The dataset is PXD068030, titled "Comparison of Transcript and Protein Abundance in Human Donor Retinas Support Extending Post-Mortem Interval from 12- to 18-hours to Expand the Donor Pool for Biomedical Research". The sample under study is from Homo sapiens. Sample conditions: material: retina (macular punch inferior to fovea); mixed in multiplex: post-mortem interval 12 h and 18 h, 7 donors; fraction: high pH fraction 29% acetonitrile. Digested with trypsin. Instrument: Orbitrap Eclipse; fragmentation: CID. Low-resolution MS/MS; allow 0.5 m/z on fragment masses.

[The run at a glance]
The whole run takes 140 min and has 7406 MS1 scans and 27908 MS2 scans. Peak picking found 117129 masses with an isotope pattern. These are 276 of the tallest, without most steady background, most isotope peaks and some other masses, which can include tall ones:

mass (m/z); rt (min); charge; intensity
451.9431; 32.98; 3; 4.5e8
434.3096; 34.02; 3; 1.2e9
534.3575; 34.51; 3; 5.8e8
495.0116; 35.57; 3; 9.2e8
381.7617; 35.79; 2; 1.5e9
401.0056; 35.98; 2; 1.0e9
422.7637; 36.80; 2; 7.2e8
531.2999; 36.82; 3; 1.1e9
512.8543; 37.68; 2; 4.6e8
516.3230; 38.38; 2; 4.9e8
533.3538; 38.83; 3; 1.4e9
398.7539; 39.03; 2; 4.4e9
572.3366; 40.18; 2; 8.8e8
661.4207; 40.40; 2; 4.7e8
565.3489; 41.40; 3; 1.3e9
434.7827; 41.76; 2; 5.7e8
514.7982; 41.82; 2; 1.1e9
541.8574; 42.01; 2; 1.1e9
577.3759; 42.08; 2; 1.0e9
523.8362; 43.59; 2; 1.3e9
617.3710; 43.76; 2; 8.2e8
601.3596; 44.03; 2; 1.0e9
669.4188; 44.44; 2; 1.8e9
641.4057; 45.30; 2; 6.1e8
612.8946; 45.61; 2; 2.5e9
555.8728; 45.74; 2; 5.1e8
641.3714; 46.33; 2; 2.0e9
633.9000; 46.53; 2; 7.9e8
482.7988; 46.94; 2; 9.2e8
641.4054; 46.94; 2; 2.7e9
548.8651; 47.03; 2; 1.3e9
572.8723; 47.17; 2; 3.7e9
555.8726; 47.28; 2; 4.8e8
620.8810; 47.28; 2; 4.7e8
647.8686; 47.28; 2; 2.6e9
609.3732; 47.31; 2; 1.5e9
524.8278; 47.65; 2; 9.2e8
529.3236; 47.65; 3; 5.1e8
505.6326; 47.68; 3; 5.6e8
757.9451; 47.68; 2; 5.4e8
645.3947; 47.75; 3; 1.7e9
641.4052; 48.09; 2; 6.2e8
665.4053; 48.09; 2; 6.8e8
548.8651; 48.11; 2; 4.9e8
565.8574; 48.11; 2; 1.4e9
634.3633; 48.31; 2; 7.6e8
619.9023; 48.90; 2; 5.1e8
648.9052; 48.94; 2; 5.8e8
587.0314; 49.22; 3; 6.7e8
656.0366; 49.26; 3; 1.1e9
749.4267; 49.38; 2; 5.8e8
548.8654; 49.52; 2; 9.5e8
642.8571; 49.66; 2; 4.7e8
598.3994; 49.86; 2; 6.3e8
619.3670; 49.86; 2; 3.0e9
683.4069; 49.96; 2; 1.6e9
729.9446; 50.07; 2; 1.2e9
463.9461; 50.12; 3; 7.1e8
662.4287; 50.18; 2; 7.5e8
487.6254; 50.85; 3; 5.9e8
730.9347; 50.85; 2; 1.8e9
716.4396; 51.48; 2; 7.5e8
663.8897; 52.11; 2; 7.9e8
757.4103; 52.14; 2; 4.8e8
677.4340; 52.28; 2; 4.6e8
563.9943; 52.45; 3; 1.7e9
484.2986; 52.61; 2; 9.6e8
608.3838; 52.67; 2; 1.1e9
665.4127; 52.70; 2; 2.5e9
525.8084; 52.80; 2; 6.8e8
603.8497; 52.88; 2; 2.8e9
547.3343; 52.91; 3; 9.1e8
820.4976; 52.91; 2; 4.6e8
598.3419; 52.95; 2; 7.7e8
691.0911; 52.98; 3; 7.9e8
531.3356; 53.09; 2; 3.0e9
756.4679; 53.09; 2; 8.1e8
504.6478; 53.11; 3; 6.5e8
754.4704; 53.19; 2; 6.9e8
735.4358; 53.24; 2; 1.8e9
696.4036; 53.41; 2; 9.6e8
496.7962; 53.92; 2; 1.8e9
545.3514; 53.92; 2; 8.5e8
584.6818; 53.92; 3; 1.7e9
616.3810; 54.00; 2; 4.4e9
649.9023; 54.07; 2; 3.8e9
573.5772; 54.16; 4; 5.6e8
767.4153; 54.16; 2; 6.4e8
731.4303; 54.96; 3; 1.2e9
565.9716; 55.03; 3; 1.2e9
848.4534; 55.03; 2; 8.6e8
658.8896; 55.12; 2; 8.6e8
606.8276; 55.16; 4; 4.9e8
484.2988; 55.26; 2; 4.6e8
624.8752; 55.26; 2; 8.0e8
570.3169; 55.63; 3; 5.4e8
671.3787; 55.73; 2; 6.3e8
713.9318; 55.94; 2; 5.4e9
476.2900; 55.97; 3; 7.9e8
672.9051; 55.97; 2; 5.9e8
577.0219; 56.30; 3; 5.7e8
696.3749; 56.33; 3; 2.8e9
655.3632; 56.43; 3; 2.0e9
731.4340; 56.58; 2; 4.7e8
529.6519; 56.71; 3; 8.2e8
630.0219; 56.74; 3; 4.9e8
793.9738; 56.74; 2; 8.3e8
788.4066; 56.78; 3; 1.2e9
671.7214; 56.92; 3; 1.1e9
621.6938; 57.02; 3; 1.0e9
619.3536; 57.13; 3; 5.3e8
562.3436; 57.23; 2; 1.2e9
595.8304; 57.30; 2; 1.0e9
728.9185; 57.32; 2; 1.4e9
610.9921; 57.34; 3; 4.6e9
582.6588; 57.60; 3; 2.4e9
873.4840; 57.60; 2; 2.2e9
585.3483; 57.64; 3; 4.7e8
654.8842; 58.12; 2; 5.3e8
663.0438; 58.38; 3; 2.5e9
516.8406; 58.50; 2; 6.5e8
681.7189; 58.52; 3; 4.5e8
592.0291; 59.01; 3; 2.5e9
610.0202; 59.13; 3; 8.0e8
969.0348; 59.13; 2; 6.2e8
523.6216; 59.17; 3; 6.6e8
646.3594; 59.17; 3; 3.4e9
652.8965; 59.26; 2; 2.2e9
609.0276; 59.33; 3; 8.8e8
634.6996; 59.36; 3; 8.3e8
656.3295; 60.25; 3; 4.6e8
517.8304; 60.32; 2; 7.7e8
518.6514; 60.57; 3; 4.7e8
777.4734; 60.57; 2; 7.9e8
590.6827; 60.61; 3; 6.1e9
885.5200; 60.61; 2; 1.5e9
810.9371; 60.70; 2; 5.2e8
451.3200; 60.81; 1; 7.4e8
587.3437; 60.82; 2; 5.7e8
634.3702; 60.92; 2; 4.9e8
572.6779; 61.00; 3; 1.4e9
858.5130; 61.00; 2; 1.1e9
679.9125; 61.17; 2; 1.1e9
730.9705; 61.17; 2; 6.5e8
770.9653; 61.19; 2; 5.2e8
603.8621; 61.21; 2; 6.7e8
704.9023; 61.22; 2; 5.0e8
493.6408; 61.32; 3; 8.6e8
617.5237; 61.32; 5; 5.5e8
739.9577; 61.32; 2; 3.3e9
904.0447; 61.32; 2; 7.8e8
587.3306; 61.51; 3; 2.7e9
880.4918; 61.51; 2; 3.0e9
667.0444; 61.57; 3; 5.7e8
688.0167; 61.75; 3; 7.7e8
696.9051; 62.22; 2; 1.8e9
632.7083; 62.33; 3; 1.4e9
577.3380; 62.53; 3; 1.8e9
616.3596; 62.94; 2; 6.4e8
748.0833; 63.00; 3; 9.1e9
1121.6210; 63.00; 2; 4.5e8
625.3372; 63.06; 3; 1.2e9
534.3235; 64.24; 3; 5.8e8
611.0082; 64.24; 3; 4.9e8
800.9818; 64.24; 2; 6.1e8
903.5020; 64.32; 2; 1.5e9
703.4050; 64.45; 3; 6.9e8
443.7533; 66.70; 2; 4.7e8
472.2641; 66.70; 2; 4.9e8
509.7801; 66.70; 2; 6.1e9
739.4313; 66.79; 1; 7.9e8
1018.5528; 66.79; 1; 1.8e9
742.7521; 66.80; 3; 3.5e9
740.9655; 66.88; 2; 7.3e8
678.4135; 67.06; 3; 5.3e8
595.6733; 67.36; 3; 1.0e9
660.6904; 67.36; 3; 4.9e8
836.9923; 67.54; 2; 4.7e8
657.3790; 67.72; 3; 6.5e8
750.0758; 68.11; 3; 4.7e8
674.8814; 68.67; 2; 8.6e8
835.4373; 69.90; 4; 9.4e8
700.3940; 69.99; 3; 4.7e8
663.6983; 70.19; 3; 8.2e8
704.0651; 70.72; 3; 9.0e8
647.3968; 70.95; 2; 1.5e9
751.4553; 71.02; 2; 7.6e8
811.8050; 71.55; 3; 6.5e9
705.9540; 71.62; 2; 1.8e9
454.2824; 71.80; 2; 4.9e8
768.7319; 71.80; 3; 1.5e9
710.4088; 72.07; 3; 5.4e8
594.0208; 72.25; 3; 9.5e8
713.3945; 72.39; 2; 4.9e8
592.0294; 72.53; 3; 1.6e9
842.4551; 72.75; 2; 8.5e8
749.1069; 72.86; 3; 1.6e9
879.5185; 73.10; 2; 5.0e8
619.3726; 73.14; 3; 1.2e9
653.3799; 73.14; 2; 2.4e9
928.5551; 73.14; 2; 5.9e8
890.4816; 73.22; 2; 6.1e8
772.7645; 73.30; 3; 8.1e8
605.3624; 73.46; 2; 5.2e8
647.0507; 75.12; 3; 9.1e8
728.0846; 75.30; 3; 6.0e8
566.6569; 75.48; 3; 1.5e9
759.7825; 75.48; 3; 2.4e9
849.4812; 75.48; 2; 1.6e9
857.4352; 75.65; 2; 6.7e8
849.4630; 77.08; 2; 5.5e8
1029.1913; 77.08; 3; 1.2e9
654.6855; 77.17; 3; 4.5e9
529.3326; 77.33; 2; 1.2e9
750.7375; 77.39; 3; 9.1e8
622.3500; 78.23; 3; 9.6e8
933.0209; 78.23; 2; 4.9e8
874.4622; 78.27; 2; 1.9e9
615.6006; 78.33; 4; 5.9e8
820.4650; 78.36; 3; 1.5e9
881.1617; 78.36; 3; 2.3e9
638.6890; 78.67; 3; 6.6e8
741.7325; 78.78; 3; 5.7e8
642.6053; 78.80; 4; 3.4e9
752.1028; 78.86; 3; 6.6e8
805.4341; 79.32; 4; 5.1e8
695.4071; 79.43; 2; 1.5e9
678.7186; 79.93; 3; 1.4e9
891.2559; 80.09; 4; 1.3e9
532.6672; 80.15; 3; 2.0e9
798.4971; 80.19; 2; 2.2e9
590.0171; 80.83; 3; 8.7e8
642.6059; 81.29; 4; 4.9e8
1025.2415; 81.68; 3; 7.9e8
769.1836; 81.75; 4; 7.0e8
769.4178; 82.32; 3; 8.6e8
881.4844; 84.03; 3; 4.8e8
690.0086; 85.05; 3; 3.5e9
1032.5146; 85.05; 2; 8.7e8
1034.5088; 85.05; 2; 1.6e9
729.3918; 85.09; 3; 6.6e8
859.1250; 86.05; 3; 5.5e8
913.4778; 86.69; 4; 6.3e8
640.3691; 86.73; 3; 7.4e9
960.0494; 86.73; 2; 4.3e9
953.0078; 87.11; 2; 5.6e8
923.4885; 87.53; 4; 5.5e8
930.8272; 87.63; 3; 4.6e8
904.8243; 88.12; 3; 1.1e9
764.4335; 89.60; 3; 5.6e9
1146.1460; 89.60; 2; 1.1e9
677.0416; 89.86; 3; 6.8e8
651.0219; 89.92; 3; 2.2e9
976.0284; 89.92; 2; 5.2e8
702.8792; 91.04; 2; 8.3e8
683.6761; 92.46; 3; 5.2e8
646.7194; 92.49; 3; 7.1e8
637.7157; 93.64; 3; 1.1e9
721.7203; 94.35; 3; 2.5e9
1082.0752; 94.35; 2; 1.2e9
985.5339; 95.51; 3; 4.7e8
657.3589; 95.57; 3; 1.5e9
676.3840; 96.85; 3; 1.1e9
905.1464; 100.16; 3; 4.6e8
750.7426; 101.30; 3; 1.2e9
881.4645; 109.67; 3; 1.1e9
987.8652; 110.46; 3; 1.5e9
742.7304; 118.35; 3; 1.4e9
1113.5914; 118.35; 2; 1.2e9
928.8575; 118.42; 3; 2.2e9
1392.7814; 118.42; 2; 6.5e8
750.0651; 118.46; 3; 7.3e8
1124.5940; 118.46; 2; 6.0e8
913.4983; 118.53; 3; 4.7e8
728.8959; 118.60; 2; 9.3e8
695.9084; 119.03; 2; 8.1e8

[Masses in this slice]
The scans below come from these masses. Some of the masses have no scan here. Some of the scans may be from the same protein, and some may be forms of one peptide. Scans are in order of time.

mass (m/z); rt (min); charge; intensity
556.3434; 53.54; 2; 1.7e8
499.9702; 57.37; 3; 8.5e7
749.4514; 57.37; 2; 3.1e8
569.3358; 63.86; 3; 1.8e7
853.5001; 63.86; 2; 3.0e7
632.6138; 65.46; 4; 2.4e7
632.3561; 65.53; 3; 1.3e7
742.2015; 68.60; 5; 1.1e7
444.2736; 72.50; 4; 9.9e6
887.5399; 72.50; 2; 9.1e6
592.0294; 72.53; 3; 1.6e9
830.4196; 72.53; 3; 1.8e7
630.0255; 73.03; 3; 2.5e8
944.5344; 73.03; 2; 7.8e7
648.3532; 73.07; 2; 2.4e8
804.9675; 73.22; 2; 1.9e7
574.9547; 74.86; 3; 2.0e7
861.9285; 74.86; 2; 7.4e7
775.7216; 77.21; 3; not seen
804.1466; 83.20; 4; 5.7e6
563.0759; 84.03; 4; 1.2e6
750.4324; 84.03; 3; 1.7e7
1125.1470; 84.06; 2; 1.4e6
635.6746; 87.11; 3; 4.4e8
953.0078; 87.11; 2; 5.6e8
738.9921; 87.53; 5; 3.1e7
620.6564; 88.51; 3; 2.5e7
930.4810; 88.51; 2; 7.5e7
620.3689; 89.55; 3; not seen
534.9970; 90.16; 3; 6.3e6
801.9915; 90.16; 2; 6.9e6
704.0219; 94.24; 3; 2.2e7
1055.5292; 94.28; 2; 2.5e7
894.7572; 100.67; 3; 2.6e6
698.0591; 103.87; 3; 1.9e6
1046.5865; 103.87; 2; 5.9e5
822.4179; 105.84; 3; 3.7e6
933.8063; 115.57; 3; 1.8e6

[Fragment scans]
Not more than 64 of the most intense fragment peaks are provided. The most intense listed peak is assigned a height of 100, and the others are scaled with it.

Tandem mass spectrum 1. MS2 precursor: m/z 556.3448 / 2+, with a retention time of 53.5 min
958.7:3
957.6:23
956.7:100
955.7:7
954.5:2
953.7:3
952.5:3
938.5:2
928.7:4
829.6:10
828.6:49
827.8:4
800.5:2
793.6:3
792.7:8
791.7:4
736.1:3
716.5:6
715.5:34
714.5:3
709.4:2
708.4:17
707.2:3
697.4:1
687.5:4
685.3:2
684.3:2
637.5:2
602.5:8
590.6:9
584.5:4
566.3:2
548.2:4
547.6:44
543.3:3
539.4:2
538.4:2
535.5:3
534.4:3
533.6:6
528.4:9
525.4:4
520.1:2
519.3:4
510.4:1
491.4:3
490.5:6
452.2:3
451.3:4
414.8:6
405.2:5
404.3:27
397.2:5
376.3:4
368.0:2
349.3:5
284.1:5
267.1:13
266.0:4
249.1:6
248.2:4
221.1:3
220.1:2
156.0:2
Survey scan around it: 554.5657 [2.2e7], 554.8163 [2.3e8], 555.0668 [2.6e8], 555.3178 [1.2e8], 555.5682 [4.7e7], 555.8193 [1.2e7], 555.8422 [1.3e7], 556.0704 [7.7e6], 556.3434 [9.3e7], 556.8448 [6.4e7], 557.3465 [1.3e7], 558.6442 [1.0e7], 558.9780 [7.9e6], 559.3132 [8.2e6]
Marked peaks: y1 156.0, y2 284.1, y3 397.2, y6 708.4, b1 404.3, b3 602.5, b4 715.5, b5 828.6, b6 956.7, y2-NH3 267.1, b3-H2O 584.5, a1 376.3, a5 800.5, a6 928.7, precursor-H2O^2+ 547.6, b1 M+1 405.2, y6 M+1 709.4, b4 M+1 716.5, b5 M+1 829.6, b6 M+1 957.6
Proposed sequence: [TMTpro]-VPTLLQH
Assignment confidence: 99%

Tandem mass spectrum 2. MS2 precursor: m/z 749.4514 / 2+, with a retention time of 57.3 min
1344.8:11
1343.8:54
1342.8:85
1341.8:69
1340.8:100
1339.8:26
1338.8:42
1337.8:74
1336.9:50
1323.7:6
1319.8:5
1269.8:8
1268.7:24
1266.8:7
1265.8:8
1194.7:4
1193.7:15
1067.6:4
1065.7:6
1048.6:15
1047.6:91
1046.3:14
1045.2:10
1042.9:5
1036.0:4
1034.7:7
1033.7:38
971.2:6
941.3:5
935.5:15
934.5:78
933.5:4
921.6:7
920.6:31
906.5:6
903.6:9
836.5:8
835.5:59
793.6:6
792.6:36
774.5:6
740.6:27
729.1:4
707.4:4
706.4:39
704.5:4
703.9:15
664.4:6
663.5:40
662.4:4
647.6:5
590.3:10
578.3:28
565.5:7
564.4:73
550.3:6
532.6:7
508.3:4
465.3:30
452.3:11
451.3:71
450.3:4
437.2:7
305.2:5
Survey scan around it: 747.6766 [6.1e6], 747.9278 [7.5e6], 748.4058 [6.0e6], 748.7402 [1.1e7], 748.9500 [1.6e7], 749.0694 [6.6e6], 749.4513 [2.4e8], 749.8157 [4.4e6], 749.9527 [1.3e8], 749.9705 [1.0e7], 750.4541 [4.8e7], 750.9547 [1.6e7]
Marked peaks: y1 451.3, y2 564.4, y3 663.5, y4 792.6, y5 920.6, y6 1033.7, b1 465.3, b2 578.3, b3 706.4, b4 835.5, b5 934.5, b6 1047.6, y4-H2O 774.5, y5-NH3 903.6, y6-H2O^2+ 508.3, a1 437.2, a2 550.3, a5 906.5, precursor-H2O^2+ 740.6, y1 M+1 452.3, y2 M+1 565.5, y3 M+1 664.4, b3 M+1 707.4, y4 M+1 793.6, b4 M+1 836.5, y5 M+1 921.6, b5 M+1 935.5, y6 M+1 1034.7, b6 M+1 1048.6
Proposed sequence: [TMTpro]-C[Carbamidomethyl]LQEVLK[TMTpro]
Assignment confidence: 95%

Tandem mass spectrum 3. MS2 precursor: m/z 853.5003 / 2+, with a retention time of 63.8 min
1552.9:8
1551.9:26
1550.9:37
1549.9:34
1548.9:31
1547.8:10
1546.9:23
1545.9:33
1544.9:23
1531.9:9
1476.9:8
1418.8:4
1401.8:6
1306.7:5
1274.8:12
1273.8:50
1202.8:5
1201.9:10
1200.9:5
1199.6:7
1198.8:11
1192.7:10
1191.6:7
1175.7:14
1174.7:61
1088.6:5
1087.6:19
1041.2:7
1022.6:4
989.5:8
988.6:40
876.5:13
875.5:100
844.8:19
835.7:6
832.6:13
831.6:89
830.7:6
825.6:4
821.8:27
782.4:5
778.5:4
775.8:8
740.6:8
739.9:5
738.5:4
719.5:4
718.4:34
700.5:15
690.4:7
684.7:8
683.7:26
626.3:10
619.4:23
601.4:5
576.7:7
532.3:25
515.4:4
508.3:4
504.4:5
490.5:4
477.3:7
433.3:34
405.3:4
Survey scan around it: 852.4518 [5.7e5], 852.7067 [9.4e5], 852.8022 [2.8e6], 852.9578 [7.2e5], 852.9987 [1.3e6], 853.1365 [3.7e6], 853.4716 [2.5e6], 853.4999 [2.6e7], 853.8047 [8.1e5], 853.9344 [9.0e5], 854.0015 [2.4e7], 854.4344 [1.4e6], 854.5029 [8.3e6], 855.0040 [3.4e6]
Marked peaks: y4 508.3, y7 778.5, y8 875.5, y9 988.6, y10 1087.6, y11 1174.7, y12 1273.8, b1 433.3, b2 532.3, b3 619.4, b4 718.4, b5 831.6, b9 1198.8, b11 1418.8, b12 1531.9, b2-NH3 515.4, b3-H2O 601.4, b4-H2O 700.5, b11-NH3 1401.8, a1 405.3, a2 504.4, a4 690.4, precursor-H2O^2+ 844.8, b4 M+1 719.5, b5 M+1 832.6, y8 M+1 876.5, y9 M+1 989.5, y10 M+1 1088.6, y11 M+1 1175.7, b9 M+1 1199.6, y12 M+1 1274.8
Proposed sequence: [TMTpro]-QVSVLPGNVGYLR
Assignment confidence: 99%

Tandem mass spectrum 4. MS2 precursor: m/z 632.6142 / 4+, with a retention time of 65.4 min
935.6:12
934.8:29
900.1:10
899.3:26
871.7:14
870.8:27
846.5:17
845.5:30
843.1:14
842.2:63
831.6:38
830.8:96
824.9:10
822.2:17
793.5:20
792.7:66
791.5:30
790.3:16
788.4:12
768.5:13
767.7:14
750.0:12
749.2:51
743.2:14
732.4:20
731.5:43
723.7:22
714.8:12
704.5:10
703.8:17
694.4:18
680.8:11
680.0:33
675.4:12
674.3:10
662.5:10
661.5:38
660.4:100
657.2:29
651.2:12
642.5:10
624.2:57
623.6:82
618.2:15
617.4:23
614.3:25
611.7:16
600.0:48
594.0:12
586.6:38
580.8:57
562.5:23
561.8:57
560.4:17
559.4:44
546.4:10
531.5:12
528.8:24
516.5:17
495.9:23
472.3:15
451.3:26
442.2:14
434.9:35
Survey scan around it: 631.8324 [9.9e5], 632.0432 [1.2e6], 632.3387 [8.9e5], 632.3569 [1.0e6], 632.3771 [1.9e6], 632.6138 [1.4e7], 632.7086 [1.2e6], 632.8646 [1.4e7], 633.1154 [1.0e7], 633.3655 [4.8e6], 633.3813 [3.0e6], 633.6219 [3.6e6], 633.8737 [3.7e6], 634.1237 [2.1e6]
Marked peaks: y4 472.3, y5 559.4, y7 788.4, y8 845.5, y14^2+ 749.2, y15^2+ 830.8, b2 531.5, b4 731.5, b5^2+ 434.9, b6^2+ 516.5, b10^2+ 743.2, b11^2+ 792.7, b12^2+ 842.2, b12^3+ 561.8, b13^3+ 580.8, y17^3+ or b14^3+ 623.6, b3-H2O or y6-H2O 642.5, y6 or b3 660.4, y17^2+ or b14^2+ 934.8, y5 M+1 560.4, b4 M+1 732.4, y8 M+1 846.5
Proposed sequence: [TMTpro]-LLEAHYARPEVVGQTSALLR
Assignment confidence: 99%

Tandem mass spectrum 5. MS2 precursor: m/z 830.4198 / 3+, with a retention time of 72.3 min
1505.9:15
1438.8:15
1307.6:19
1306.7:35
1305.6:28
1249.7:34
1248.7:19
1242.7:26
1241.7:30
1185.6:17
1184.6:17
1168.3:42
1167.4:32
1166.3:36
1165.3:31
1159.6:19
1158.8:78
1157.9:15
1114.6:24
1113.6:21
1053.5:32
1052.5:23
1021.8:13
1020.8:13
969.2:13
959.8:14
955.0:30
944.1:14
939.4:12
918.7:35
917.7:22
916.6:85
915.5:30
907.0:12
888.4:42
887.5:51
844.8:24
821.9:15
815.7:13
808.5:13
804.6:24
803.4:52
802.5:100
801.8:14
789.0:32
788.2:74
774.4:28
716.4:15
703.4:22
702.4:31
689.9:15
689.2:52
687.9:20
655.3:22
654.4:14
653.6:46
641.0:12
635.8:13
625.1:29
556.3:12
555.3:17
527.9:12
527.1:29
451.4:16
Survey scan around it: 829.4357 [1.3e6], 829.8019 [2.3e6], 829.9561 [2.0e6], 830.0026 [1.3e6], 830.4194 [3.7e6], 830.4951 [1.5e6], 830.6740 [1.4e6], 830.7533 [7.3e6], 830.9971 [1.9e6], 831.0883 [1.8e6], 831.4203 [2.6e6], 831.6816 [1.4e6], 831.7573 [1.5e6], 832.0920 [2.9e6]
Marked peaks: y5 655.3, y7 915.5, y8 1052.5, y8^2+ 527.1, y10 1248.7, y10^2+ 625.1, y11 1305.6, y11^2+ 653.6, y12^2+ 689.2, y13 1505.9, y14^2+ 801.8, b2 555.3, b3 702.4, b5 887.5, b7 1113.6, b8 1184.6, b9 1241.7, b12^2+ 788.2, b13^2+ 844.8, b9 M+1 1242.7
Proposed sequence: [TMTpro]-SYFQGPEAGPVHLFTTYDR
Assignment confidence: 99%

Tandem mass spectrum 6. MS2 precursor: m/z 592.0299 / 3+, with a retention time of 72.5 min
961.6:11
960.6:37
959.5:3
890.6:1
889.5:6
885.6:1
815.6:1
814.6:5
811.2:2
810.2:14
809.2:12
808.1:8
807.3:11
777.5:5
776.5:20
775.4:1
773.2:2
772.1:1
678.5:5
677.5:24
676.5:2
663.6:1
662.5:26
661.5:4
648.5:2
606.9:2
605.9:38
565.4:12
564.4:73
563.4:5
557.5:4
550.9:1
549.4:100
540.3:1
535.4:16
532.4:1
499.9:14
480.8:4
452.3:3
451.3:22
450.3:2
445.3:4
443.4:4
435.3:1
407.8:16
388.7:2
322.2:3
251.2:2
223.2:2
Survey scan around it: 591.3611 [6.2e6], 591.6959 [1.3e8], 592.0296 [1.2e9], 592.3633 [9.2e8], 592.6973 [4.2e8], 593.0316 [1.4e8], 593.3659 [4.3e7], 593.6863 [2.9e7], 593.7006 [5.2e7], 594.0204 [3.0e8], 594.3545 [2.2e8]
Marked peaks: y1 451.3, y2 564.4, y3 677.5, y4 814.6, y4^2+ 407.8, y5 885.6, y6^2+ 499.9, y7^2+ 557.5, b4 661.5, b5 776.5, b6 889.5, b6^2+ 445.3, b7 960.6, b7^2+ 480.8, b8^2+ 549.4, b9^2+ 605.9, b10^2+ 662.5, y1 M+1 452.3, y2 M+1 565.4, y3 M+1 678.5, b5 M+1 777.5, y4 M+1 815.6, b6 M+1 890.6, b7 M+1 961.6
Proposed sequence: [TMTpro]-GVAEDIAHILK[TMTpro]
Assignment confidence: 99%

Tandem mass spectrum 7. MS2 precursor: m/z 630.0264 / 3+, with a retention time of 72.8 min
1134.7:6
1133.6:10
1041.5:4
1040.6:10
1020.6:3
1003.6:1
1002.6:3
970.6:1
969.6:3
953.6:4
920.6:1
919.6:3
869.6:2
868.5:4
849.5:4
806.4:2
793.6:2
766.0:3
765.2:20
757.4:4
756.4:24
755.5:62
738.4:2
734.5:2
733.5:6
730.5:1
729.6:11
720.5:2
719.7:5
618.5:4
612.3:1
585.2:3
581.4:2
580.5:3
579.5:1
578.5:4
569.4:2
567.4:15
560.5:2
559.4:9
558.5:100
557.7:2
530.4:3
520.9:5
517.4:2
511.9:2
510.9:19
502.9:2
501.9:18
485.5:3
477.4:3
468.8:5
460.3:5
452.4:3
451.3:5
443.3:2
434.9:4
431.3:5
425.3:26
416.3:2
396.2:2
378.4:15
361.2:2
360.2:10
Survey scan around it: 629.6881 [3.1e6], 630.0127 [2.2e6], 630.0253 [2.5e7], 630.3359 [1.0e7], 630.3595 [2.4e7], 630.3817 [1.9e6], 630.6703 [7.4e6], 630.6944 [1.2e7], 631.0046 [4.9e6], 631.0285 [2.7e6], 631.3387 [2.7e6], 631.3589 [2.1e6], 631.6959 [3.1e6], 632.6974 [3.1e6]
Marked peaks: y3 360.2, y4 431.3, y5 530.4, y7 755.5, y7^2+ 378.4, y8 868.5, y8^2+ 434.9, y9 969.6, y9^2+ 485.5, y10^2+ 578.5, b4 733.5, b5 919.6, b6 1020.6, b6^2+ 510.9, b7 1133.6, b7^2+ 567.4, b10^2+ 729.6, b11^2+ 765.2, b6-H2O 1002.6, b7-H2O^2+ 558.5, a2 477.4, y3 M+1 361.2, b4 M+1 734.5, y7 M+1 756.4, y8 M+1 869.6, b5 M+1 920.6, y9 M+1 970.6, b6-H2O M+1 1003.6, b7 M+1 1134.7
Proposed sequence: [TMTpro]-VTEVWTLPQVAGQR
Assignment confidence: 99%

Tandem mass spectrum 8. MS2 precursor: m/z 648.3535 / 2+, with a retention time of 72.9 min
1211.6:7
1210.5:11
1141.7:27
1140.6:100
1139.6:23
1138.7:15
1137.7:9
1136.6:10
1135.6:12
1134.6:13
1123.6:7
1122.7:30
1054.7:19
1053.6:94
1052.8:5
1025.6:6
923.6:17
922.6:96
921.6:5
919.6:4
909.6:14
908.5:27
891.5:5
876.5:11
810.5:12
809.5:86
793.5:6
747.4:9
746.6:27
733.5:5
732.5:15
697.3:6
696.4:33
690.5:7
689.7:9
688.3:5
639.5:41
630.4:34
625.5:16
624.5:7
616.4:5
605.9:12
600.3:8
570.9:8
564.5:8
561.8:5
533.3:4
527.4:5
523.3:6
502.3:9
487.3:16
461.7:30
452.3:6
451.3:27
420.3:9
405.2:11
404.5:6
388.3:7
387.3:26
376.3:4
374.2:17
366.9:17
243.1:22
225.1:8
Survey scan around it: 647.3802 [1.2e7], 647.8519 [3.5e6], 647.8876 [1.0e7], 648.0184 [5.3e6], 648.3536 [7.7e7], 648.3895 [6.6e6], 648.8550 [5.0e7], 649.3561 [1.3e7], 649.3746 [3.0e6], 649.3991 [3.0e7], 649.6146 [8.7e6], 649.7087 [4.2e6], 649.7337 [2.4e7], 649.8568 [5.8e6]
Marked peaks: y2 243.1, y3 374.2, y4 487.3, y5 600.3, y7 876.5, b1 420.3, b2 533.3, b3 696.4, b4 809.5, b5 922.6, b6 1053.6, b7 1140.6, y2-H2O 225.1, b7-H2O 1122.7, a6 1025.6, precursor-H2O^2+ 639.5, b3 M+1 697.3, b4 M+1 810.5, b5 M+1 923.6, b6 M+1 1054.7, b7-H2O M+1 1123.6, b7 M+1 1141.7
Proposed sequence: [TMTpro]-DLYILMSH
Assignment confidence: 99%

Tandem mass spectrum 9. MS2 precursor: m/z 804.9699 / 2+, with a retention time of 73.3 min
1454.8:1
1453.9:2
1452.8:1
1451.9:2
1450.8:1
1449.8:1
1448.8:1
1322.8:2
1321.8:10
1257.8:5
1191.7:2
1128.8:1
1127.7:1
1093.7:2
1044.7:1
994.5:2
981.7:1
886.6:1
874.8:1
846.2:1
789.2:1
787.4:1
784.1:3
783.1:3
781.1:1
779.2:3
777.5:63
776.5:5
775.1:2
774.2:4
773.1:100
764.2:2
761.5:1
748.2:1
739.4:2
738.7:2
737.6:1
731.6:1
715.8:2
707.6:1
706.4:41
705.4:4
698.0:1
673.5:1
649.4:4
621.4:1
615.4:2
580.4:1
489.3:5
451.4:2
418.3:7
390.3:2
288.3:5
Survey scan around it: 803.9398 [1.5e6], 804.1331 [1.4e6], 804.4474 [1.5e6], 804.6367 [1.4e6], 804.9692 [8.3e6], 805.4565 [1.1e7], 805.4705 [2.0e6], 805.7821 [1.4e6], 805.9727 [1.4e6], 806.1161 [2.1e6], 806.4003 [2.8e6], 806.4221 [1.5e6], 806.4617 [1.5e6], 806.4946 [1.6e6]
Marked peaks: y2 288.3, y11 1191.7, b1 418.3, b10 1321.8, b4-H2O 705.4, b10 M+1 1322.8
Proposed sequence: [TMTpro]-LM[Oxidation]GTSALVLDLR
Assignment confidence: 75%
Alternative assignments: another sequence or form - 25%

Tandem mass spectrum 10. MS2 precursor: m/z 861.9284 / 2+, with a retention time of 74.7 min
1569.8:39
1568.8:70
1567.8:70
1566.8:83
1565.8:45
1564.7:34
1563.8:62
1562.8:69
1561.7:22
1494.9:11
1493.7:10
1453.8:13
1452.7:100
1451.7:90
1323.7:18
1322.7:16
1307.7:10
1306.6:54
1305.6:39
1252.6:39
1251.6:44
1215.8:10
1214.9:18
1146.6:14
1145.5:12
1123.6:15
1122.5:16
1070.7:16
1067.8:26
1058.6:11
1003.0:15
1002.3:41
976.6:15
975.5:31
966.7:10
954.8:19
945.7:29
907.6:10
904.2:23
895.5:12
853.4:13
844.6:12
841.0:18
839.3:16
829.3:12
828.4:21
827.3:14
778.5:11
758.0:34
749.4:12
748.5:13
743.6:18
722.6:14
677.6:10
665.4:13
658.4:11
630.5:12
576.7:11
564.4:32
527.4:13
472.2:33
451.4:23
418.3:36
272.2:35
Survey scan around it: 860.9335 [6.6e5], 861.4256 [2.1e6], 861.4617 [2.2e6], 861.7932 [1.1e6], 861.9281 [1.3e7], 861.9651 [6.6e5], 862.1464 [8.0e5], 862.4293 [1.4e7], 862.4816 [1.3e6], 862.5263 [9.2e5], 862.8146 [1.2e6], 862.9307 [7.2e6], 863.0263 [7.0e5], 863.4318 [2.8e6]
Marked peaks: y2 272.2, y4 472.2, y6 748.5, y7 895.5, y8 1058.6, y9 1145.5, y10 1305.6, b1 418.3, b3 665.4, b4 828.4, b5 975.5, b6 1122.5, b7 1251.6, b8 1322.7, b9 1451.7, b4 M+1 829.3, b5 M+1 976.6, b7 M+1 1252.6, b9 M+1 1452.7
Proposed sequence: [TMTpro]-LC[Carbamidomethyl]SYFFEAEPR
Assignment confidence: 99%

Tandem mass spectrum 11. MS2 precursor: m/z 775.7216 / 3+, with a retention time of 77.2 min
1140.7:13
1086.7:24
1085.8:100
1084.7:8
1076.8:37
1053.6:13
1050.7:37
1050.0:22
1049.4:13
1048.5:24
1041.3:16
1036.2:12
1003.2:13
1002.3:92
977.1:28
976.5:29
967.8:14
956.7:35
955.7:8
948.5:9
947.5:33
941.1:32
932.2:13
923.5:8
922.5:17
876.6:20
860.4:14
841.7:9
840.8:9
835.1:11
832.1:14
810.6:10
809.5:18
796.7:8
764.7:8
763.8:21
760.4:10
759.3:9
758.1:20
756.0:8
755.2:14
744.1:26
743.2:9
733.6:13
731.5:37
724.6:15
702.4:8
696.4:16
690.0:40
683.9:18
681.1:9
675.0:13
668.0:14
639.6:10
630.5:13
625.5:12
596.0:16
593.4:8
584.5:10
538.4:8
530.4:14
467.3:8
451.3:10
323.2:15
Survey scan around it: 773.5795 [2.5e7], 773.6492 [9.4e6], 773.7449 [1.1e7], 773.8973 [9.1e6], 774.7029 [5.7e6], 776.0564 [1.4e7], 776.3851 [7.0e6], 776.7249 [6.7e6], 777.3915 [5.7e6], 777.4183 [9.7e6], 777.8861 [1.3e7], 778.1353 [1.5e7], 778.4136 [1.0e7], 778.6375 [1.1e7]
Compared with scan 8, this peptide measures about 1029.45 Da heavier. Recurring here: that scan's b3, b4, b5, b6 and b7.
Marked peaks: y6^2+ 323.2, y9 860.4, y10 947.5, y11 1048.5, y12^2+ 593.4, y14^2+ 702.4, b3 696.4, b4 809.5, b5 922.5, b6 1053.6, b7 1140.7, b8^2+ 639.6, b9^2+ 690.0, b10^2+ 733.6, b14^2+ 876.6, b15^2+ 941.1, b16^2+ 976.5, b17^2+ 1050.0, b18^2+ 1085.8, b9-H2O^2+ 681.1, b13-H2O^2+ 832.1, b15-H2O^2+ 932.2, b18-H2O^2+ 1076.8, b4 M+1 810.6, b5 M+1 923.5, y10 M+1 948.5, y11 M+1 1049.4
Proposed sequence: [TMTpro]-DLYILMSHTSGSAAEAFAH
Assignment confidence: 99%

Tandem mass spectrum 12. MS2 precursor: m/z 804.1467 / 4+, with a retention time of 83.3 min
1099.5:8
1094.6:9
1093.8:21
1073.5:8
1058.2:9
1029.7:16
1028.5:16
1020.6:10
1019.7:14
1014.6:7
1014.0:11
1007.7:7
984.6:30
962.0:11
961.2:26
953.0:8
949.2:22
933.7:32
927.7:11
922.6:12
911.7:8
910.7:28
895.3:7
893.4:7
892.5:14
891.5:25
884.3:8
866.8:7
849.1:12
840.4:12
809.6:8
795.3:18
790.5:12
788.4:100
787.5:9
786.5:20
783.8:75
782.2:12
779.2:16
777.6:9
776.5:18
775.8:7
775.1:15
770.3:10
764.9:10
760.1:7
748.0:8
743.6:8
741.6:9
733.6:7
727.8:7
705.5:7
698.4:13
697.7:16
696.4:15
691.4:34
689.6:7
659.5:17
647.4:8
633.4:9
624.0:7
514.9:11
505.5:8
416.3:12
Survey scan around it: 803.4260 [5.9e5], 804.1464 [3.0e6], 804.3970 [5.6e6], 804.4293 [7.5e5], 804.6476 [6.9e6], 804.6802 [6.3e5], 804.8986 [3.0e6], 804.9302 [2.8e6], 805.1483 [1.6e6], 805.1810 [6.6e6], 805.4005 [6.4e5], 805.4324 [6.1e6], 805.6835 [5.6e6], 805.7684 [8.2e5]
Against scan 11, this peptide measures about 888.41 Da heavier. Shared peaks include that scan's b3, b4 and b5.
Marked peaks: y3 416.3, y6 790.5, y7 891.5, y8 1028.5, y8^2+ 514.9, y9 1099.5, y10^2+ 624.0, y17^2+ 910.7, y18^2+ 961.2, b3 696.4, b4 809.6, b5 922.6, b8^2+ 647.4, b10^2+ 741.6, b13^2+ 849.1, b15^2+ 949.2, b16^2+ 984.6, b17^2+ 1058.2, b18^2+ 1093.8, b23^3+ 933.7, y5 or y11^2+ 659.5, y7 M+1 892.5
Proposed sequence: [TMTpro]-DLYILM[Oxidation]SHTSGSAAEAFAHTMQDLQR
Assignment confidence: 99%

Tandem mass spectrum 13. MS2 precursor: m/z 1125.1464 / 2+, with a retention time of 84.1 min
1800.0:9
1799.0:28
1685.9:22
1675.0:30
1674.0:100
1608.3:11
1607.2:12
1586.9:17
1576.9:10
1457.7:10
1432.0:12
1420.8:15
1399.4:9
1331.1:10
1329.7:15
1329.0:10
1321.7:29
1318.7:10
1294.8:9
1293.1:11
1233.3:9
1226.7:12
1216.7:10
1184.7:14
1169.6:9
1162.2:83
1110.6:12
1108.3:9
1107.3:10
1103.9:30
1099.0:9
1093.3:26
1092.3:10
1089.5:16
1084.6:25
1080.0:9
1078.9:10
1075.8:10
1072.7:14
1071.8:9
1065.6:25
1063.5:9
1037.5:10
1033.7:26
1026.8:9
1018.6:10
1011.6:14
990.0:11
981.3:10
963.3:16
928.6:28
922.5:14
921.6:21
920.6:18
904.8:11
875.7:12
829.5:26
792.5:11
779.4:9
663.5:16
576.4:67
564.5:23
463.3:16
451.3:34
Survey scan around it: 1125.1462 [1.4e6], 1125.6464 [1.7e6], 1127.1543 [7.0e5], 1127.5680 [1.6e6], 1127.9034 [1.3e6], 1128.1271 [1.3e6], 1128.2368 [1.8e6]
Against scan 2, this peptide measures about 751.39 Da heavier. The peaks in common include scan 2's y1, y2, y3, y4, y5 and y6. Shifted by that mass: scan 2's b1 to 1216.7 (b9 here), b2 to 1329.7 (b10 here), b3 to 1457.7 (b11 here), b4 to 1586.9 (b12 here), b5 to 1685.9 (b13 here).
Marked peaks: y1 451.3, y2 564.5, y3 663.5, y4 792.5, y5 920.6, y6 1033.7, y7 1184.7, y8 1321.7, y9 1420.8, y11 1576.9, y12 1674.0, b2 463.3, b3 576.4, b6 829.5, b7 928.6, b8 1065.6, b9 1216.7, b10 1329.7, b11 1457.7, b12 1586.9, b13 1685.9, b14 1799.0, y12 M+1 1675.0, b14 M+1 1800.0
Proposed sequence: [TMTpro]-SALPGVVHC[Trioxidation]LQEVLK[TMTpro]
Assignment confidence: 90%

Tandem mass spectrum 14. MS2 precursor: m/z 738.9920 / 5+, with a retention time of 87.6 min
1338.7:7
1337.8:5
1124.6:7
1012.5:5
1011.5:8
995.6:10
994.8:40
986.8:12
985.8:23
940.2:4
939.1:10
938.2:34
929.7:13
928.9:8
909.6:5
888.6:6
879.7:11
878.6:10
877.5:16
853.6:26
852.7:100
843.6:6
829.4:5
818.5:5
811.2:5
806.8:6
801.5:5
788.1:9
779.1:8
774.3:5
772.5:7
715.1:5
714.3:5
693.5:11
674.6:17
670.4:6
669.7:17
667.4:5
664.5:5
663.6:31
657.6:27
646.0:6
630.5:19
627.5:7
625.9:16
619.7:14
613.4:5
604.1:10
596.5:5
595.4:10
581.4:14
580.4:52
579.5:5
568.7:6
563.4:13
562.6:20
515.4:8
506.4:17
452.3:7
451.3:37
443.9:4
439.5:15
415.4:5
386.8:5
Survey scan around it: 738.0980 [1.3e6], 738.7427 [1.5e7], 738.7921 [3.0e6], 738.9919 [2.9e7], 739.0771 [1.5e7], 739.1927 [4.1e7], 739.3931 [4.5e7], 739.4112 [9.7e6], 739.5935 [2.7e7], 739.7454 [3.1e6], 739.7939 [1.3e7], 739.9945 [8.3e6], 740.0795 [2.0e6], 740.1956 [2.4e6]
Marked peaks: y1 451.3, y2 580.4, y3 693.5, y8^2+ 595.4, y9^2+ 646.0, y10^2+ 674.6, y13^2+ 852.7, b5 772.5, b6 829.4, b11^2+ 630.5, b13^2+ 788.1, b16^2+ 888.6, b17^2+ 938.2, b18^2+ 994.8, b16-H2O^2+ 879.7, b17-H2O^2+ 928.9, b18-H2O^2+ 985.8, y1 M+1 452.3, y2 M+1 581.4
Proposed sequence: [TMTpro]-SLGPLGGGSQTWEGSGVLPC[Carbamidomethyl]VGTPAEQALEK[TMTpro]
Assignment confidence: 90%

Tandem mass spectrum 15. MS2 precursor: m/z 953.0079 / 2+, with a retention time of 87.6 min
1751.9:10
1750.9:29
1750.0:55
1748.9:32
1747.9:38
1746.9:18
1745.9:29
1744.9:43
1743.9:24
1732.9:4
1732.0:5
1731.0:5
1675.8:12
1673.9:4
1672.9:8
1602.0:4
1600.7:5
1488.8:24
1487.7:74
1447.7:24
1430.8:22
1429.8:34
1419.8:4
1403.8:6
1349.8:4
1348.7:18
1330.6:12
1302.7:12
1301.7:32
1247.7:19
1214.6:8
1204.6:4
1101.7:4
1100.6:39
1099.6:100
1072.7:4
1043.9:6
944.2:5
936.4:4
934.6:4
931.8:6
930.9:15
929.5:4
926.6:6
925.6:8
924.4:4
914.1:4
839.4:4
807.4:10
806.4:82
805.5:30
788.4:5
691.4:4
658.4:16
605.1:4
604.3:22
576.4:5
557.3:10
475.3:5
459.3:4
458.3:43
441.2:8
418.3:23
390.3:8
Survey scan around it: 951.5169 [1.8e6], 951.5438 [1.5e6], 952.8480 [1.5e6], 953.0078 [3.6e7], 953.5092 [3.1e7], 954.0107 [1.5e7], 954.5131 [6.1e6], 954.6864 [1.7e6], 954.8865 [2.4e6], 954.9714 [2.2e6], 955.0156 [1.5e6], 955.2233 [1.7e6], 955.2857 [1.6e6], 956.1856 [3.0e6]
Marked peaks: y4 458.3, y5 557.3, y6 658.4, y7 805.5, y9 1099.6, y10 1214.6, y11 1301.7, y12 1430.8, y13 1487.7, b1 418.3, b2 475.3, b3 604.3, b4 691.4, b5 806.4, b8 1247.7, b9 1348.7, b10 1447.7, b13 1731.0, y4-NH3 441.2, y8-H2O 934.6, b5-H2O 788.4, b9-H2O 1330.6, b10-H2O 1429.8, a1 390.3, a3 576.4, a6 925.6, a7 1072.7, a10 1419.8, precursor-H2O^2+ 944.2, y4 M+1 459.3, b5 M+1 807.4, y11 M+1 1302.7, b9 M+1 1349.8, y13 M+1 1488.8, b13 M+1 1732.0
Proposed sequence: [TMTpro]-IGESDFFFTVPVSR
Assignment confidence: 99%

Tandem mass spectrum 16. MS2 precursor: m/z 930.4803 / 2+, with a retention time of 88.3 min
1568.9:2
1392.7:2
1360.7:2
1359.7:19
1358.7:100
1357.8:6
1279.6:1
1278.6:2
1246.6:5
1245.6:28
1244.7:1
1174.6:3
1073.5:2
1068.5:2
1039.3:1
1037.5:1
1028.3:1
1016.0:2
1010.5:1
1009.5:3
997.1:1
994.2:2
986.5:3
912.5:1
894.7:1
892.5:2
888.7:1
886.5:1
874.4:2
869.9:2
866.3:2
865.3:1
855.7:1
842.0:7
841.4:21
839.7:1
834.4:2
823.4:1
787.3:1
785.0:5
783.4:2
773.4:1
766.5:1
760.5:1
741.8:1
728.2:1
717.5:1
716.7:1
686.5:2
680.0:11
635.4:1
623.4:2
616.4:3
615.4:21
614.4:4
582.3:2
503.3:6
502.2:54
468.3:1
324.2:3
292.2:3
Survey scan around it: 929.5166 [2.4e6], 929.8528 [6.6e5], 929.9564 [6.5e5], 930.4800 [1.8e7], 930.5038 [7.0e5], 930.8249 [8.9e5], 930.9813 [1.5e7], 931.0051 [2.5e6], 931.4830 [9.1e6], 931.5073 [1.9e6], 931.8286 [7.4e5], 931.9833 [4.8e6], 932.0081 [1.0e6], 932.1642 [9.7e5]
Marked peaks: y2 292.2, y4 502.2, y5 615.4, y6 686.5, y8 874.4, b6 986.5, b8 1174.6, b9 1245.6, b10 1358.7, b12 1568.9, y4 M+1 503.3, y5 M+1 616.4, b9 M+1 1246.6, b10 M+1 1359.7
Proposed sequence: [TMTpro]-YNPGSYSTAIPLLC[Carbamidomethyl]
Assignment confidence: 99%

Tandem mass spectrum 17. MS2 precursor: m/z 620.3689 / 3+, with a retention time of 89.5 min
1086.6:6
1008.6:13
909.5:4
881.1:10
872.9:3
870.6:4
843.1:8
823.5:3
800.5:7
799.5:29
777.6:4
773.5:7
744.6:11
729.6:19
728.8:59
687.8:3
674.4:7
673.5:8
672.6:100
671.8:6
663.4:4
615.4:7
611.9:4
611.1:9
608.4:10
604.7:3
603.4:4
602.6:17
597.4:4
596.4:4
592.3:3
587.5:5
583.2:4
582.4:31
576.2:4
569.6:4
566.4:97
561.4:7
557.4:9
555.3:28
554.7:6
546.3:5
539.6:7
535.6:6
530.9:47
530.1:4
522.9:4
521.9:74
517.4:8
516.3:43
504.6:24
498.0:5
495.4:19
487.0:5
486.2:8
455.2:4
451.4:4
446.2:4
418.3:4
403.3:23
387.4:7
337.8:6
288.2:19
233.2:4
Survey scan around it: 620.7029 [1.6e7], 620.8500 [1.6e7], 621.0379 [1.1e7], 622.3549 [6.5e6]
Marked peaks: y2 288.2, y3 403.3, y4 516.3, y5 615.4, y7 799.5, y8 870.6, y10 1086.6, b2 561.4, b4 773.5, b6^2+ 495.4, b7^2+ 530.9, b8^2+ 566.4, b10^2+ 672.6, b11^2+ 728.8, b13^2+ 843.1, b7-H2O^2+ 521.9, b8-H2O^2+ 557.4, b10-H2O^2+ 663.4, y4 M+1 517.4, y7 M+1 800.5
Proposed sequence: [TMTpro]-QQLVDTAALVIDLR
Assignment confidence: 99%

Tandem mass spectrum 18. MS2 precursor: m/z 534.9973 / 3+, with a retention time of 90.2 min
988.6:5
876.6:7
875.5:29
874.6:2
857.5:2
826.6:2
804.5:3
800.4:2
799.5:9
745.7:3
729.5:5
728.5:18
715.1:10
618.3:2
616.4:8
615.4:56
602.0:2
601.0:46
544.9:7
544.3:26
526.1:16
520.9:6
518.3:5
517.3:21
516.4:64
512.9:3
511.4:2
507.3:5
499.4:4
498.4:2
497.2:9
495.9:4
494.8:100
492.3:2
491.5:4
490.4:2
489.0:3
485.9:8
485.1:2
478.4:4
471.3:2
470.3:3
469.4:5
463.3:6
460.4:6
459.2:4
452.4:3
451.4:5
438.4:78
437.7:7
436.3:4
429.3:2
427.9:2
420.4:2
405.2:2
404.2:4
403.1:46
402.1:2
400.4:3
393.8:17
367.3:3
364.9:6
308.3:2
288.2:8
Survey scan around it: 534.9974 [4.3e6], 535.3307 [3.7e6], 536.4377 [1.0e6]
Against scan 17, the neutral mass is about 256.11 Da lighter. Recurring here: scan 17's y2, y4, y5 and y7. Shifted by that mass, divided by the ion's charge: scan 17's b8^2+ to 438.4 (b6^2+ here), b11^2+ to 601.0 (b9^2+ here), b13^2+ to 715.1 (b11^2+ here).
Marked peaks: y2 288.2, y4 516.4, y5 615.4, y6 728.5, y6^2+ 364.9, y7 799.5, y7^2+ 400.4, b5 804.5, b6 875.5, b6^2+ 438.4, b7 988.6, b7^2+ 494.8, b9^2+ 601.0, b11^2+ 715.1, b6-H2O 857.5, b7-H2O^2+ 485.9, y3 or b5^2+ 403.1, b8^2+ or y10^2+ 544.3, y5 M+1 616.4, y6 M+1 729.5, y7 M+1 800.4, b6 M+1 876.6
Proposed sequence: [TMTpro]-LVDTAALVIDLR
Assignment confidence: 99%

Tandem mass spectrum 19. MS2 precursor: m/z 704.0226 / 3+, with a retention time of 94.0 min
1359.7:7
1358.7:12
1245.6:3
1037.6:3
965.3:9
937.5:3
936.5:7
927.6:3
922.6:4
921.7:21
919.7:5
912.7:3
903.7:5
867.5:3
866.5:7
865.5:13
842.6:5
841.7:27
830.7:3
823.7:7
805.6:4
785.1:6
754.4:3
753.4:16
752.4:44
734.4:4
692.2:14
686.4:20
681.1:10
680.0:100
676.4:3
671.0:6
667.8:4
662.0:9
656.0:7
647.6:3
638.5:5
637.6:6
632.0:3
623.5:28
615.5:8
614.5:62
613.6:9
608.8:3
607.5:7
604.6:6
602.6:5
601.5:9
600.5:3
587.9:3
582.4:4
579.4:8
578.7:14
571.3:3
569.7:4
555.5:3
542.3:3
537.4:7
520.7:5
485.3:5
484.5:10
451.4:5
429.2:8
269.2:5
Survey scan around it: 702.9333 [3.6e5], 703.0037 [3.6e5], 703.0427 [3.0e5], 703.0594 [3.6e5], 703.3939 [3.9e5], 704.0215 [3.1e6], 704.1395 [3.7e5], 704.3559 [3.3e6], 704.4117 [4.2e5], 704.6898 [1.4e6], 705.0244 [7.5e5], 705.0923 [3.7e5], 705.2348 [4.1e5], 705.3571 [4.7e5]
Relative to scan 16, the neutral mass is about 250.10 Da heavier. Recurring here: that scan's b9 and b10. Shifted by that mass: that scan's y2 to 542.3 (y4 here), y4 to 752.4 (y6 here), y5 to 865.5 (y7 here), y6 to 936.5 (y8 here).
Marked peaks: y2 269.2, y3 429.2, y4 542.3, y6 752.4, y7 865.5, y8 936.5, y9 1037.6, b2 582.4, b8^2+ 587.9, b9 1245.6, b9^2+ 623.5, b10 1358.7, b10^2+ 680.0, b13^2+ 841.7, b14^2+ 921.7, b15^2+ 965.3, y6-H2O 734.4, b8-H2O^2+ 578.7, b9-H2O^2+ 614.5, b10-H2O^2+ 671.0, y6 M+1 753.4, y7 M+1 866.5, y8 M+1 937.5, b10 M+1 1359.7
Proposed sequence: [TMTpro]-YNPGSYSTAIPLLC[Carbamidomethyl]SY
Assignment confidence: 99%

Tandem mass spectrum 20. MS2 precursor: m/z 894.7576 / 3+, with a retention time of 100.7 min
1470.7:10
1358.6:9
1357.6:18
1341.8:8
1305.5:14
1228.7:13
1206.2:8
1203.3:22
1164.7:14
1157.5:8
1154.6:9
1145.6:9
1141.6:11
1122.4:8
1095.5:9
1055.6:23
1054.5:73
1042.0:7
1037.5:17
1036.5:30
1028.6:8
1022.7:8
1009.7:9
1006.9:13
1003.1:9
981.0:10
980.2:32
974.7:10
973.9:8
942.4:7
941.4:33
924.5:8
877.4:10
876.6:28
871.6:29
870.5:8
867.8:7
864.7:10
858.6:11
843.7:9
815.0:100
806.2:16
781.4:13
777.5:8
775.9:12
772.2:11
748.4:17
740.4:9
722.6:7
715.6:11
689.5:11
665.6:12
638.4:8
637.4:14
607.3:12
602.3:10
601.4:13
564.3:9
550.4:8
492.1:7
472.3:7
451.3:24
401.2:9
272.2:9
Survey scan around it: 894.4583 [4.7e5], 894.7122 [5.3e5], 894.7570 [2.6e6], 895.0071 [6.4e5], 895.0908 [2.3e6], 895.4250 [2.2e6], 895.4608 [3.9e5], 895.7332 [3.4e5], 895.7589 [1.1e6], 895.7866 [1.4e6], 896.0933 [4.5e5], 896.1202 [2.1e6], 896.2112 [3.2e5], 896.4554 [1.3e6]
Compared with scan 10, this peptide measures about 959.41 Da heavier. Recurring here: that scan's y2, y4, y6, y9 and y10.
Marked peaks: y2 272.2, y3 401.2, y4 472.3, y5 601.4, y6 748.4, y9 1145.6, y10 1305.5, y13^2+ 815.0, y14^2+ 871.6, y20^2+ 1154.6, y21^2+ 1203.3, b8 870.5, b9 941.4, b10 1054.5, b13^2+ 689.5, b18^2+ 1042.0, b20^2+ 1141.6, b21^2+ 1206.2, b9-NH3 924.5, b10-H2O 1036.5, b9 M+1 942.4, b10 M+1 1055.6
Proposed sequence: YNPGSYSTAIPLLC[Carbamidomethyl]SYFFEAEPR
Assignment confidence: 99%

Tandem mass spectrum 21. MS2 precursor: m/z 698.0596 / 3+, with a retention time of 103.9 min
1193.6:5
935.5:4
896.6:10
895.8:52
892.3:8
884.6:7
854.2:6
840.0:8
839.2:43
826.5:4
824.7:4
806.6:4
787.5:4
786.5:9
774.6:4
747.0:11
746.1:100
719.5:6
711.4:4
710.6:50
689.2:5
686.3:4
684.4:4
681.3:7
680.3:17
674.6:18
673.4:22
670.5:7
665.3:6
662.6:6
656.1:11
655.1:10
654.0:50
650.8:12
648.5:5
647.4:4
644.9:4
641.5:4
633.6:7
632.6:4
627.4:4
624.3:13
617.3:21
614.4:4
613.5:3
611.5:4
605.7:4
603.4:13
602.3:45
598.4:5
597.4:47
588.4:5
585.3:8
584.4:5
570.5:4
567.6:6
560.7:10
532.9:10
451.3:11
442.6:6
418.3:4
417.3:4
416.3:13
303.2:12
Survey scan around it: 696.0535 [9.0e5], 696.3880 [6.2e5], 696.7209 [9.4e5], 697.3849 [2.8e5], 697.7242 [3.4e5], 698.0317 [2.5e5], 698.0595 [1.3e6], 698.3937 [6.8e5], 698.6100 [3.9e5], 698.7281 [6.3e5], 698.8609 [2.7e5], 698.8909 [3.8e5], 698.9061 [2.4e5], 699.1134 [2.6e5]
Marked peaks: y2 303.2, y3 416.3, y4 602.3, y5 673.4, y6 786.5, b1 418.3, b4 719.5, b5 806.6, b6 935.5, b7^2+ 532.9, b8 1193.6, b8^2+ 597.4, b9^2+ 654.0, b10^2+ 710.6, b11^2+ 746.1, b12^2+ 839.2, b13^2+ 895.8, y4-H2O 584.4, y4-NH3 585.3, b9-H2O^2+ 644.9, y3 M+1 417.3, y4 M+1 603.4
Proposed sequence: [TMTpro]-LTSLSEEELLAWLQR
Assignment confidence: 90%

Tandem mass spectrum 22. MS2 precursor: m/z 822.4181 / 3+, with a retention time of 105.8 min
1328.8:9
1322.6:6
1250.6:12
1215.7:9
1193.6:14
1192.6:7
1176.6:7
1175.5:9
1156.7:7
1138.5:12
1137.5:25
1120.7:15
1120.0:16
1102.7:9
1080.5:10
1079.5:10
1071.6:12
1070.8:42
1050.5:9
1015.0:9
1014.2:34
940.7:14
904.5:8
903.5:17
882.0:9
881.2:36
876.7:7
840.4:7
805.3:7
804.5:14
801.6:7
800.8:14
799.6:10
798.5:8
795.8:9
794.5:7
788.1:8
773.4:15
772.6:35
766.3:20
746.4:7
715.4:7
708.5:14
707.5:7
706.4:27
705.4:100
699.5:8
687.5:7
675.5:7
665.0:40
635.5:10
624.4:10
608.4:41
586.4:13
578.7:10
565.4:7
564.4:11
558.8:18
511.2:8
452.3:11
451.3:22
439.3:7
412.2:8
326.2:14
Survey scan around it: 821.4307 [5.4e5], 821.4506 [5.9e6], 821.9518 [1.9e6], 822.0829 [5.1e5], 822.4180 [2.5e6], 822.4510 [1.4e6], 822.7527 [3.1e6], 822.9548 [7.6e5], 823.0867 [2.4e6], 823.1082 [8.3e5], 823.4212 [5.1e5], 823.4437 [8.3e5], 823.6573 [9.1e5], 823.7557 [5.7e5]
Marked peaks: y3 326.2, y4 439.3, y5 586.4, y6 715.4, y7 772.6, y8 903.5, y9 1050.5, y10 1137.5, y11 1250.6, y12^2+ 675.5, y16^2+ 881.2, b4 705.4, b8^2+ 558.8, b9 1215.7, b9^2+ 608.4, b10 1328.8, b10^2+ 665.0, b11^2+ 708.5, b15^2+ 940.7, b16^2+ 1014.2, b17^2+ 1070.8, b18^2+ 1120.0, b4-H2O 687.5, b11-H2O^2+ 699.5, b4 M+1 706.4, y7 M+1 773.4, y8 M+1 904.5, y10 M+1 1138.5
Proposed sequence: [TMTpro]-VDSVPGQEVLSM[Oxidation]MGEFLVAH
Assignment confidence: 90%
Alternative assignments: [TMTpro]-VDSVPGQEVLSMM[Oxidation]GEFLVAH - 5%
Same sequence; the site is what is uncertain.

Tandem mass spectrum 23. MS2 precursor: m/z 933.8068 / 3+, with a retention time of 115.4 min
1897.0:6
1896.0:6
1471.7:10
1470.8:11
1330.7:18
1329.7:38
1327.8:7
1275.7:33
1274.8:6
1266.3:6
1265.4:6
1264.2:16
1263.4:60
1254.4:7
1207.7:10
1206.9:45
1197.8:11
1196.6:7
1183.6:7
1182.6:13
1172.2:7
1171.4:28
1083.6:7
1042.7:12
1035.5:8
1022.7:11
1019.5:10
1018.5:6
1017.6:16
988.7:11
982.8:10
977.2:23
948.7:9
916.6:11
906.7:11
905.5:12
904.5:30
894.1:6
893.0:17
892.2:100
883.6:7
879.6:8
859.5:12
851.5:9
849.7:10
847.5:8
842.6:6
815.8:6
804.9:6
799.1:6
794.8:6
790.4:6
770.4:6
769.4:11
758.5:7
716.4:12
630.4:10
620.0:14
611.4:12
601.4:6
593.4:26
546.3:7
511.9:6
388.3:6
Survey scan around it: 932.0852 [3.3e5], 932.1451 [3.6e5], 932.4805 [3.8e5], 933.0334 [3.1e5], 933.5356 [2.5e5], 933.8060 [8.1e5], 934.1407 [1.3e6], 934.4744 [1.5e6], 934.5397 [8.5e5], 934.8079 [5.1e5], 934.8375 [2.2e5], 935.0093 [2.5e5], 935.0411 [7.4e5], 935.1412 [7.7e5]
Marked peaks: y3 388.3, y6 716.4, y7 847.5, y8 904.5, y9 1017.6, y13 1470.8, b3 630.4, b5 859.5, b6 1022.7, b6^2+ 511.9, b7 1182.6, b8 1329.7, b12^2+ 892.2, b13 1896.0, b13^2+ 948.7, b14^2+ 977.2, b15^2+ 1042.7, b17^2+ 1171.4, b18^2+ 1206.9, b19^2+ 1263.4, b5-NH3 842.6, b10-H2O^2+ 769.4, b18-H2O^2+ 1197.8, b19-H2O^2+ 1254.4, y8 M+1 905.5, y9 M+1 1018.5, b7 M+1 1183.6, b8 M+1 1330.7, y13 M+1 1471.7, b13 M+1 1897.0
Proposed sequence: [TMTpro]-VLLDNYC[Carbamidomethyl]FPENLLGMQEAIQQ
Assignment confidence: 99%

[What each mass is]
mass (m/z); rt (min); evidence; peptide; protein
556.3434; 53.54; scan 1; [TMTpro]-VPTLLQH; RBP3
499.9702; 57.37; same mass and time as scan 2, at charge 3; [TMTpro]-C[Carbamidomethyl]LQEVLK[TMTpro]; RBP3 (or a close relative)
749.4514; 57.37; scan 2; [TMTpro]-C[Carbamidomethyl]LQEVLK[TMTpro]; RBP3 (or a close relative)
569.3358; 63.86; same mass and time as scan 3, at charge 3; [TMTpro]-QVSVLPGNVGYLR; RBP3
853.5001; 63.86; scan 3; [TMTpro]-QVSVLPGNVGYLR; RBP3
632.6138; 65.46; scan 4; [TMTpro]-LLEAHYARPEVVGQTSALLR; RBP3
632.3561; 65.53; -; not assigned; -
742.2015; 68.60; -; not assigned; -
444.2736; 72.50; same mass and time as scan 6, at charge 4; [TMTpro]-GVAEDIAHILK[TMTpro]; RBP3
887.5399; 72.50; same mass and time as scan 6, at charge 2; [TMTpro]-GVAEDIAHILK[TMTpro]; RBP3
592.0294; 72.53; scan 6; [TMTpro]-GVAEDIAHILK[TMTpro]; RBP3
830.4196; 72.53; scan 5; [TMTpro]-SYFQGPEAGPVHLFTTYDR; RBP3
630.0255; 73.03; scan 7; [TMTpro]-VTEVWTLPQVAGQR; RBP3
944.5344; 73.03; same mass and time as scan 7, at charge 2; [TMTpro]-VTEVWTLPQVAGQR; RBP3
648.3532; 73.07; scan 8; [TMTpro]-DLYILMSH; RBP3
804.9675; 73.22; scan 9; [TMTpro]-LM[Oxidation]GTSALVLDLR (uncertain); RBP3, if the peptide is right
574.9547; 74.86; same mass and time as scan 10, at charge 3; [TMTpro]-LC[Carbamidomethyl]SYFFEAEPR; RBP3
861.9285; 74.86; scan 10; [TMTpro]-LC[Carbamidomethyl]SYFFEAEPR; RBP3
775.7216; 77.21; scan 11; [TMTpro]-DLYILMSHTSGSAAEAFAH; RBP3
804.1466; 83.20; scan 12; [TMTpro]-DLYILM[Oxidation]SHTSGSAAEAFAHTMQDLQR; RBP3
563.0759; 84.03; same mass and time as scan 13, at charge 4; [TMTpro]-SALPGVVHC[Trioxidation]LQEVLK[TMTpro]; RBP3
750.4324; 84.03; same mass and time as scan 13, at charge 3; [TMTpro]-SALPGVVHC[Trioxidation]LQEVLK[TMTpro]; RBP3
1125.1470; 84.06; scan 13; [TMTpro]-SALPGVVHC[Trioxidation]LQEVLK[TMTpro]; RBP3
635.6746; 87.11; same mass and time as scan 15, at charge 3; [TMTpro]-IGESDFFFTVPVSR; RBP3
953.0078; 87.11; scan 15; [TMTpro]-IGESDFFFTVPVSR; RBP3
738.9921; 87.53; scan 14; [TMTpro]-SLGPLGGGSQTWEGSGVLPC[Carbamidomethyl]VGTPAEQALEK[TMTpro]; RBP3
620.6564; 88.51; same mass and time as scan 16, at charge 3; [TMTpro]-YNPGSYSTAIPLLC[Carbamidomethyl]; RBP3
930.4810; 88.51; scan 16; [TMTpro]-YNPGSYSTAIPLLC[Carbamidomethyl]; RBP3
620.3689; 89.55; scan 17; [TMTpro]-QQLVDTAALVIDLR; RBP3
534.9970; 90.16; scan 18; [TMTpro]-LVDTAALVIDLR; RBP3
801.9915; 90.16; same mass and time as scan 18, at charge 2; [TMTpro]-LVDTAALVIDLR; RBP3
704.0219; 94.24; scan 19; [TMTpro]-YNPGSYSTAIPLLC[Carbamidomethyl]SY; RBP3
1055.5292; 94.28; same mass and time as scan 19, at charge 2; [TMTpro]-YNPGSYSTAIPLLC[Carbamidomethyl]SY; RBP3
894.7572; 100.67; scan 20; YNPGSYSTAIPLLC[Carbamidomethyl]SYFFEAEPR; RBP3
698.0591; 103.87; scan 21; [TMTpro]-LTSLSEEELLAWLQR; RBP3
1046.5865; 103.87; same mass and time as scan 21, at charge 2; [TMTpro]-LTSLSEEELLAWLQR; RBP3
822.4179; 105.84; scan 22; [TMTpro]-VDSVPGQEVLSM[Oxidation]MGEFLVAH (site uncertain); RBP3
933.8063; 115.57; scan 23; [TMTpro]-VLLDNYC[Carbamidomethyl]FPENLLGMQEAIQQ; RBP3

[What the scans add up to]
- Scans 1, 2, 3, 4, 5, 6, 7, 8, 10, 11, 12, 13, 14, 15, 16, 17, 18, 19, 20, 21, 22 and 23: 22 peptides of Retinol-binding protein 3 (RBP3, P10745). These scans cover residues 34-54, 105-119, 135-154, 237-247, 271-315, 324-338, 347-353, 431-443, 494-512, 646-665, 770-806, 820-833 and 839-864 of its 1247 residues. 1 of the peptides could also come from a close relative. Scan 9 may belong here too.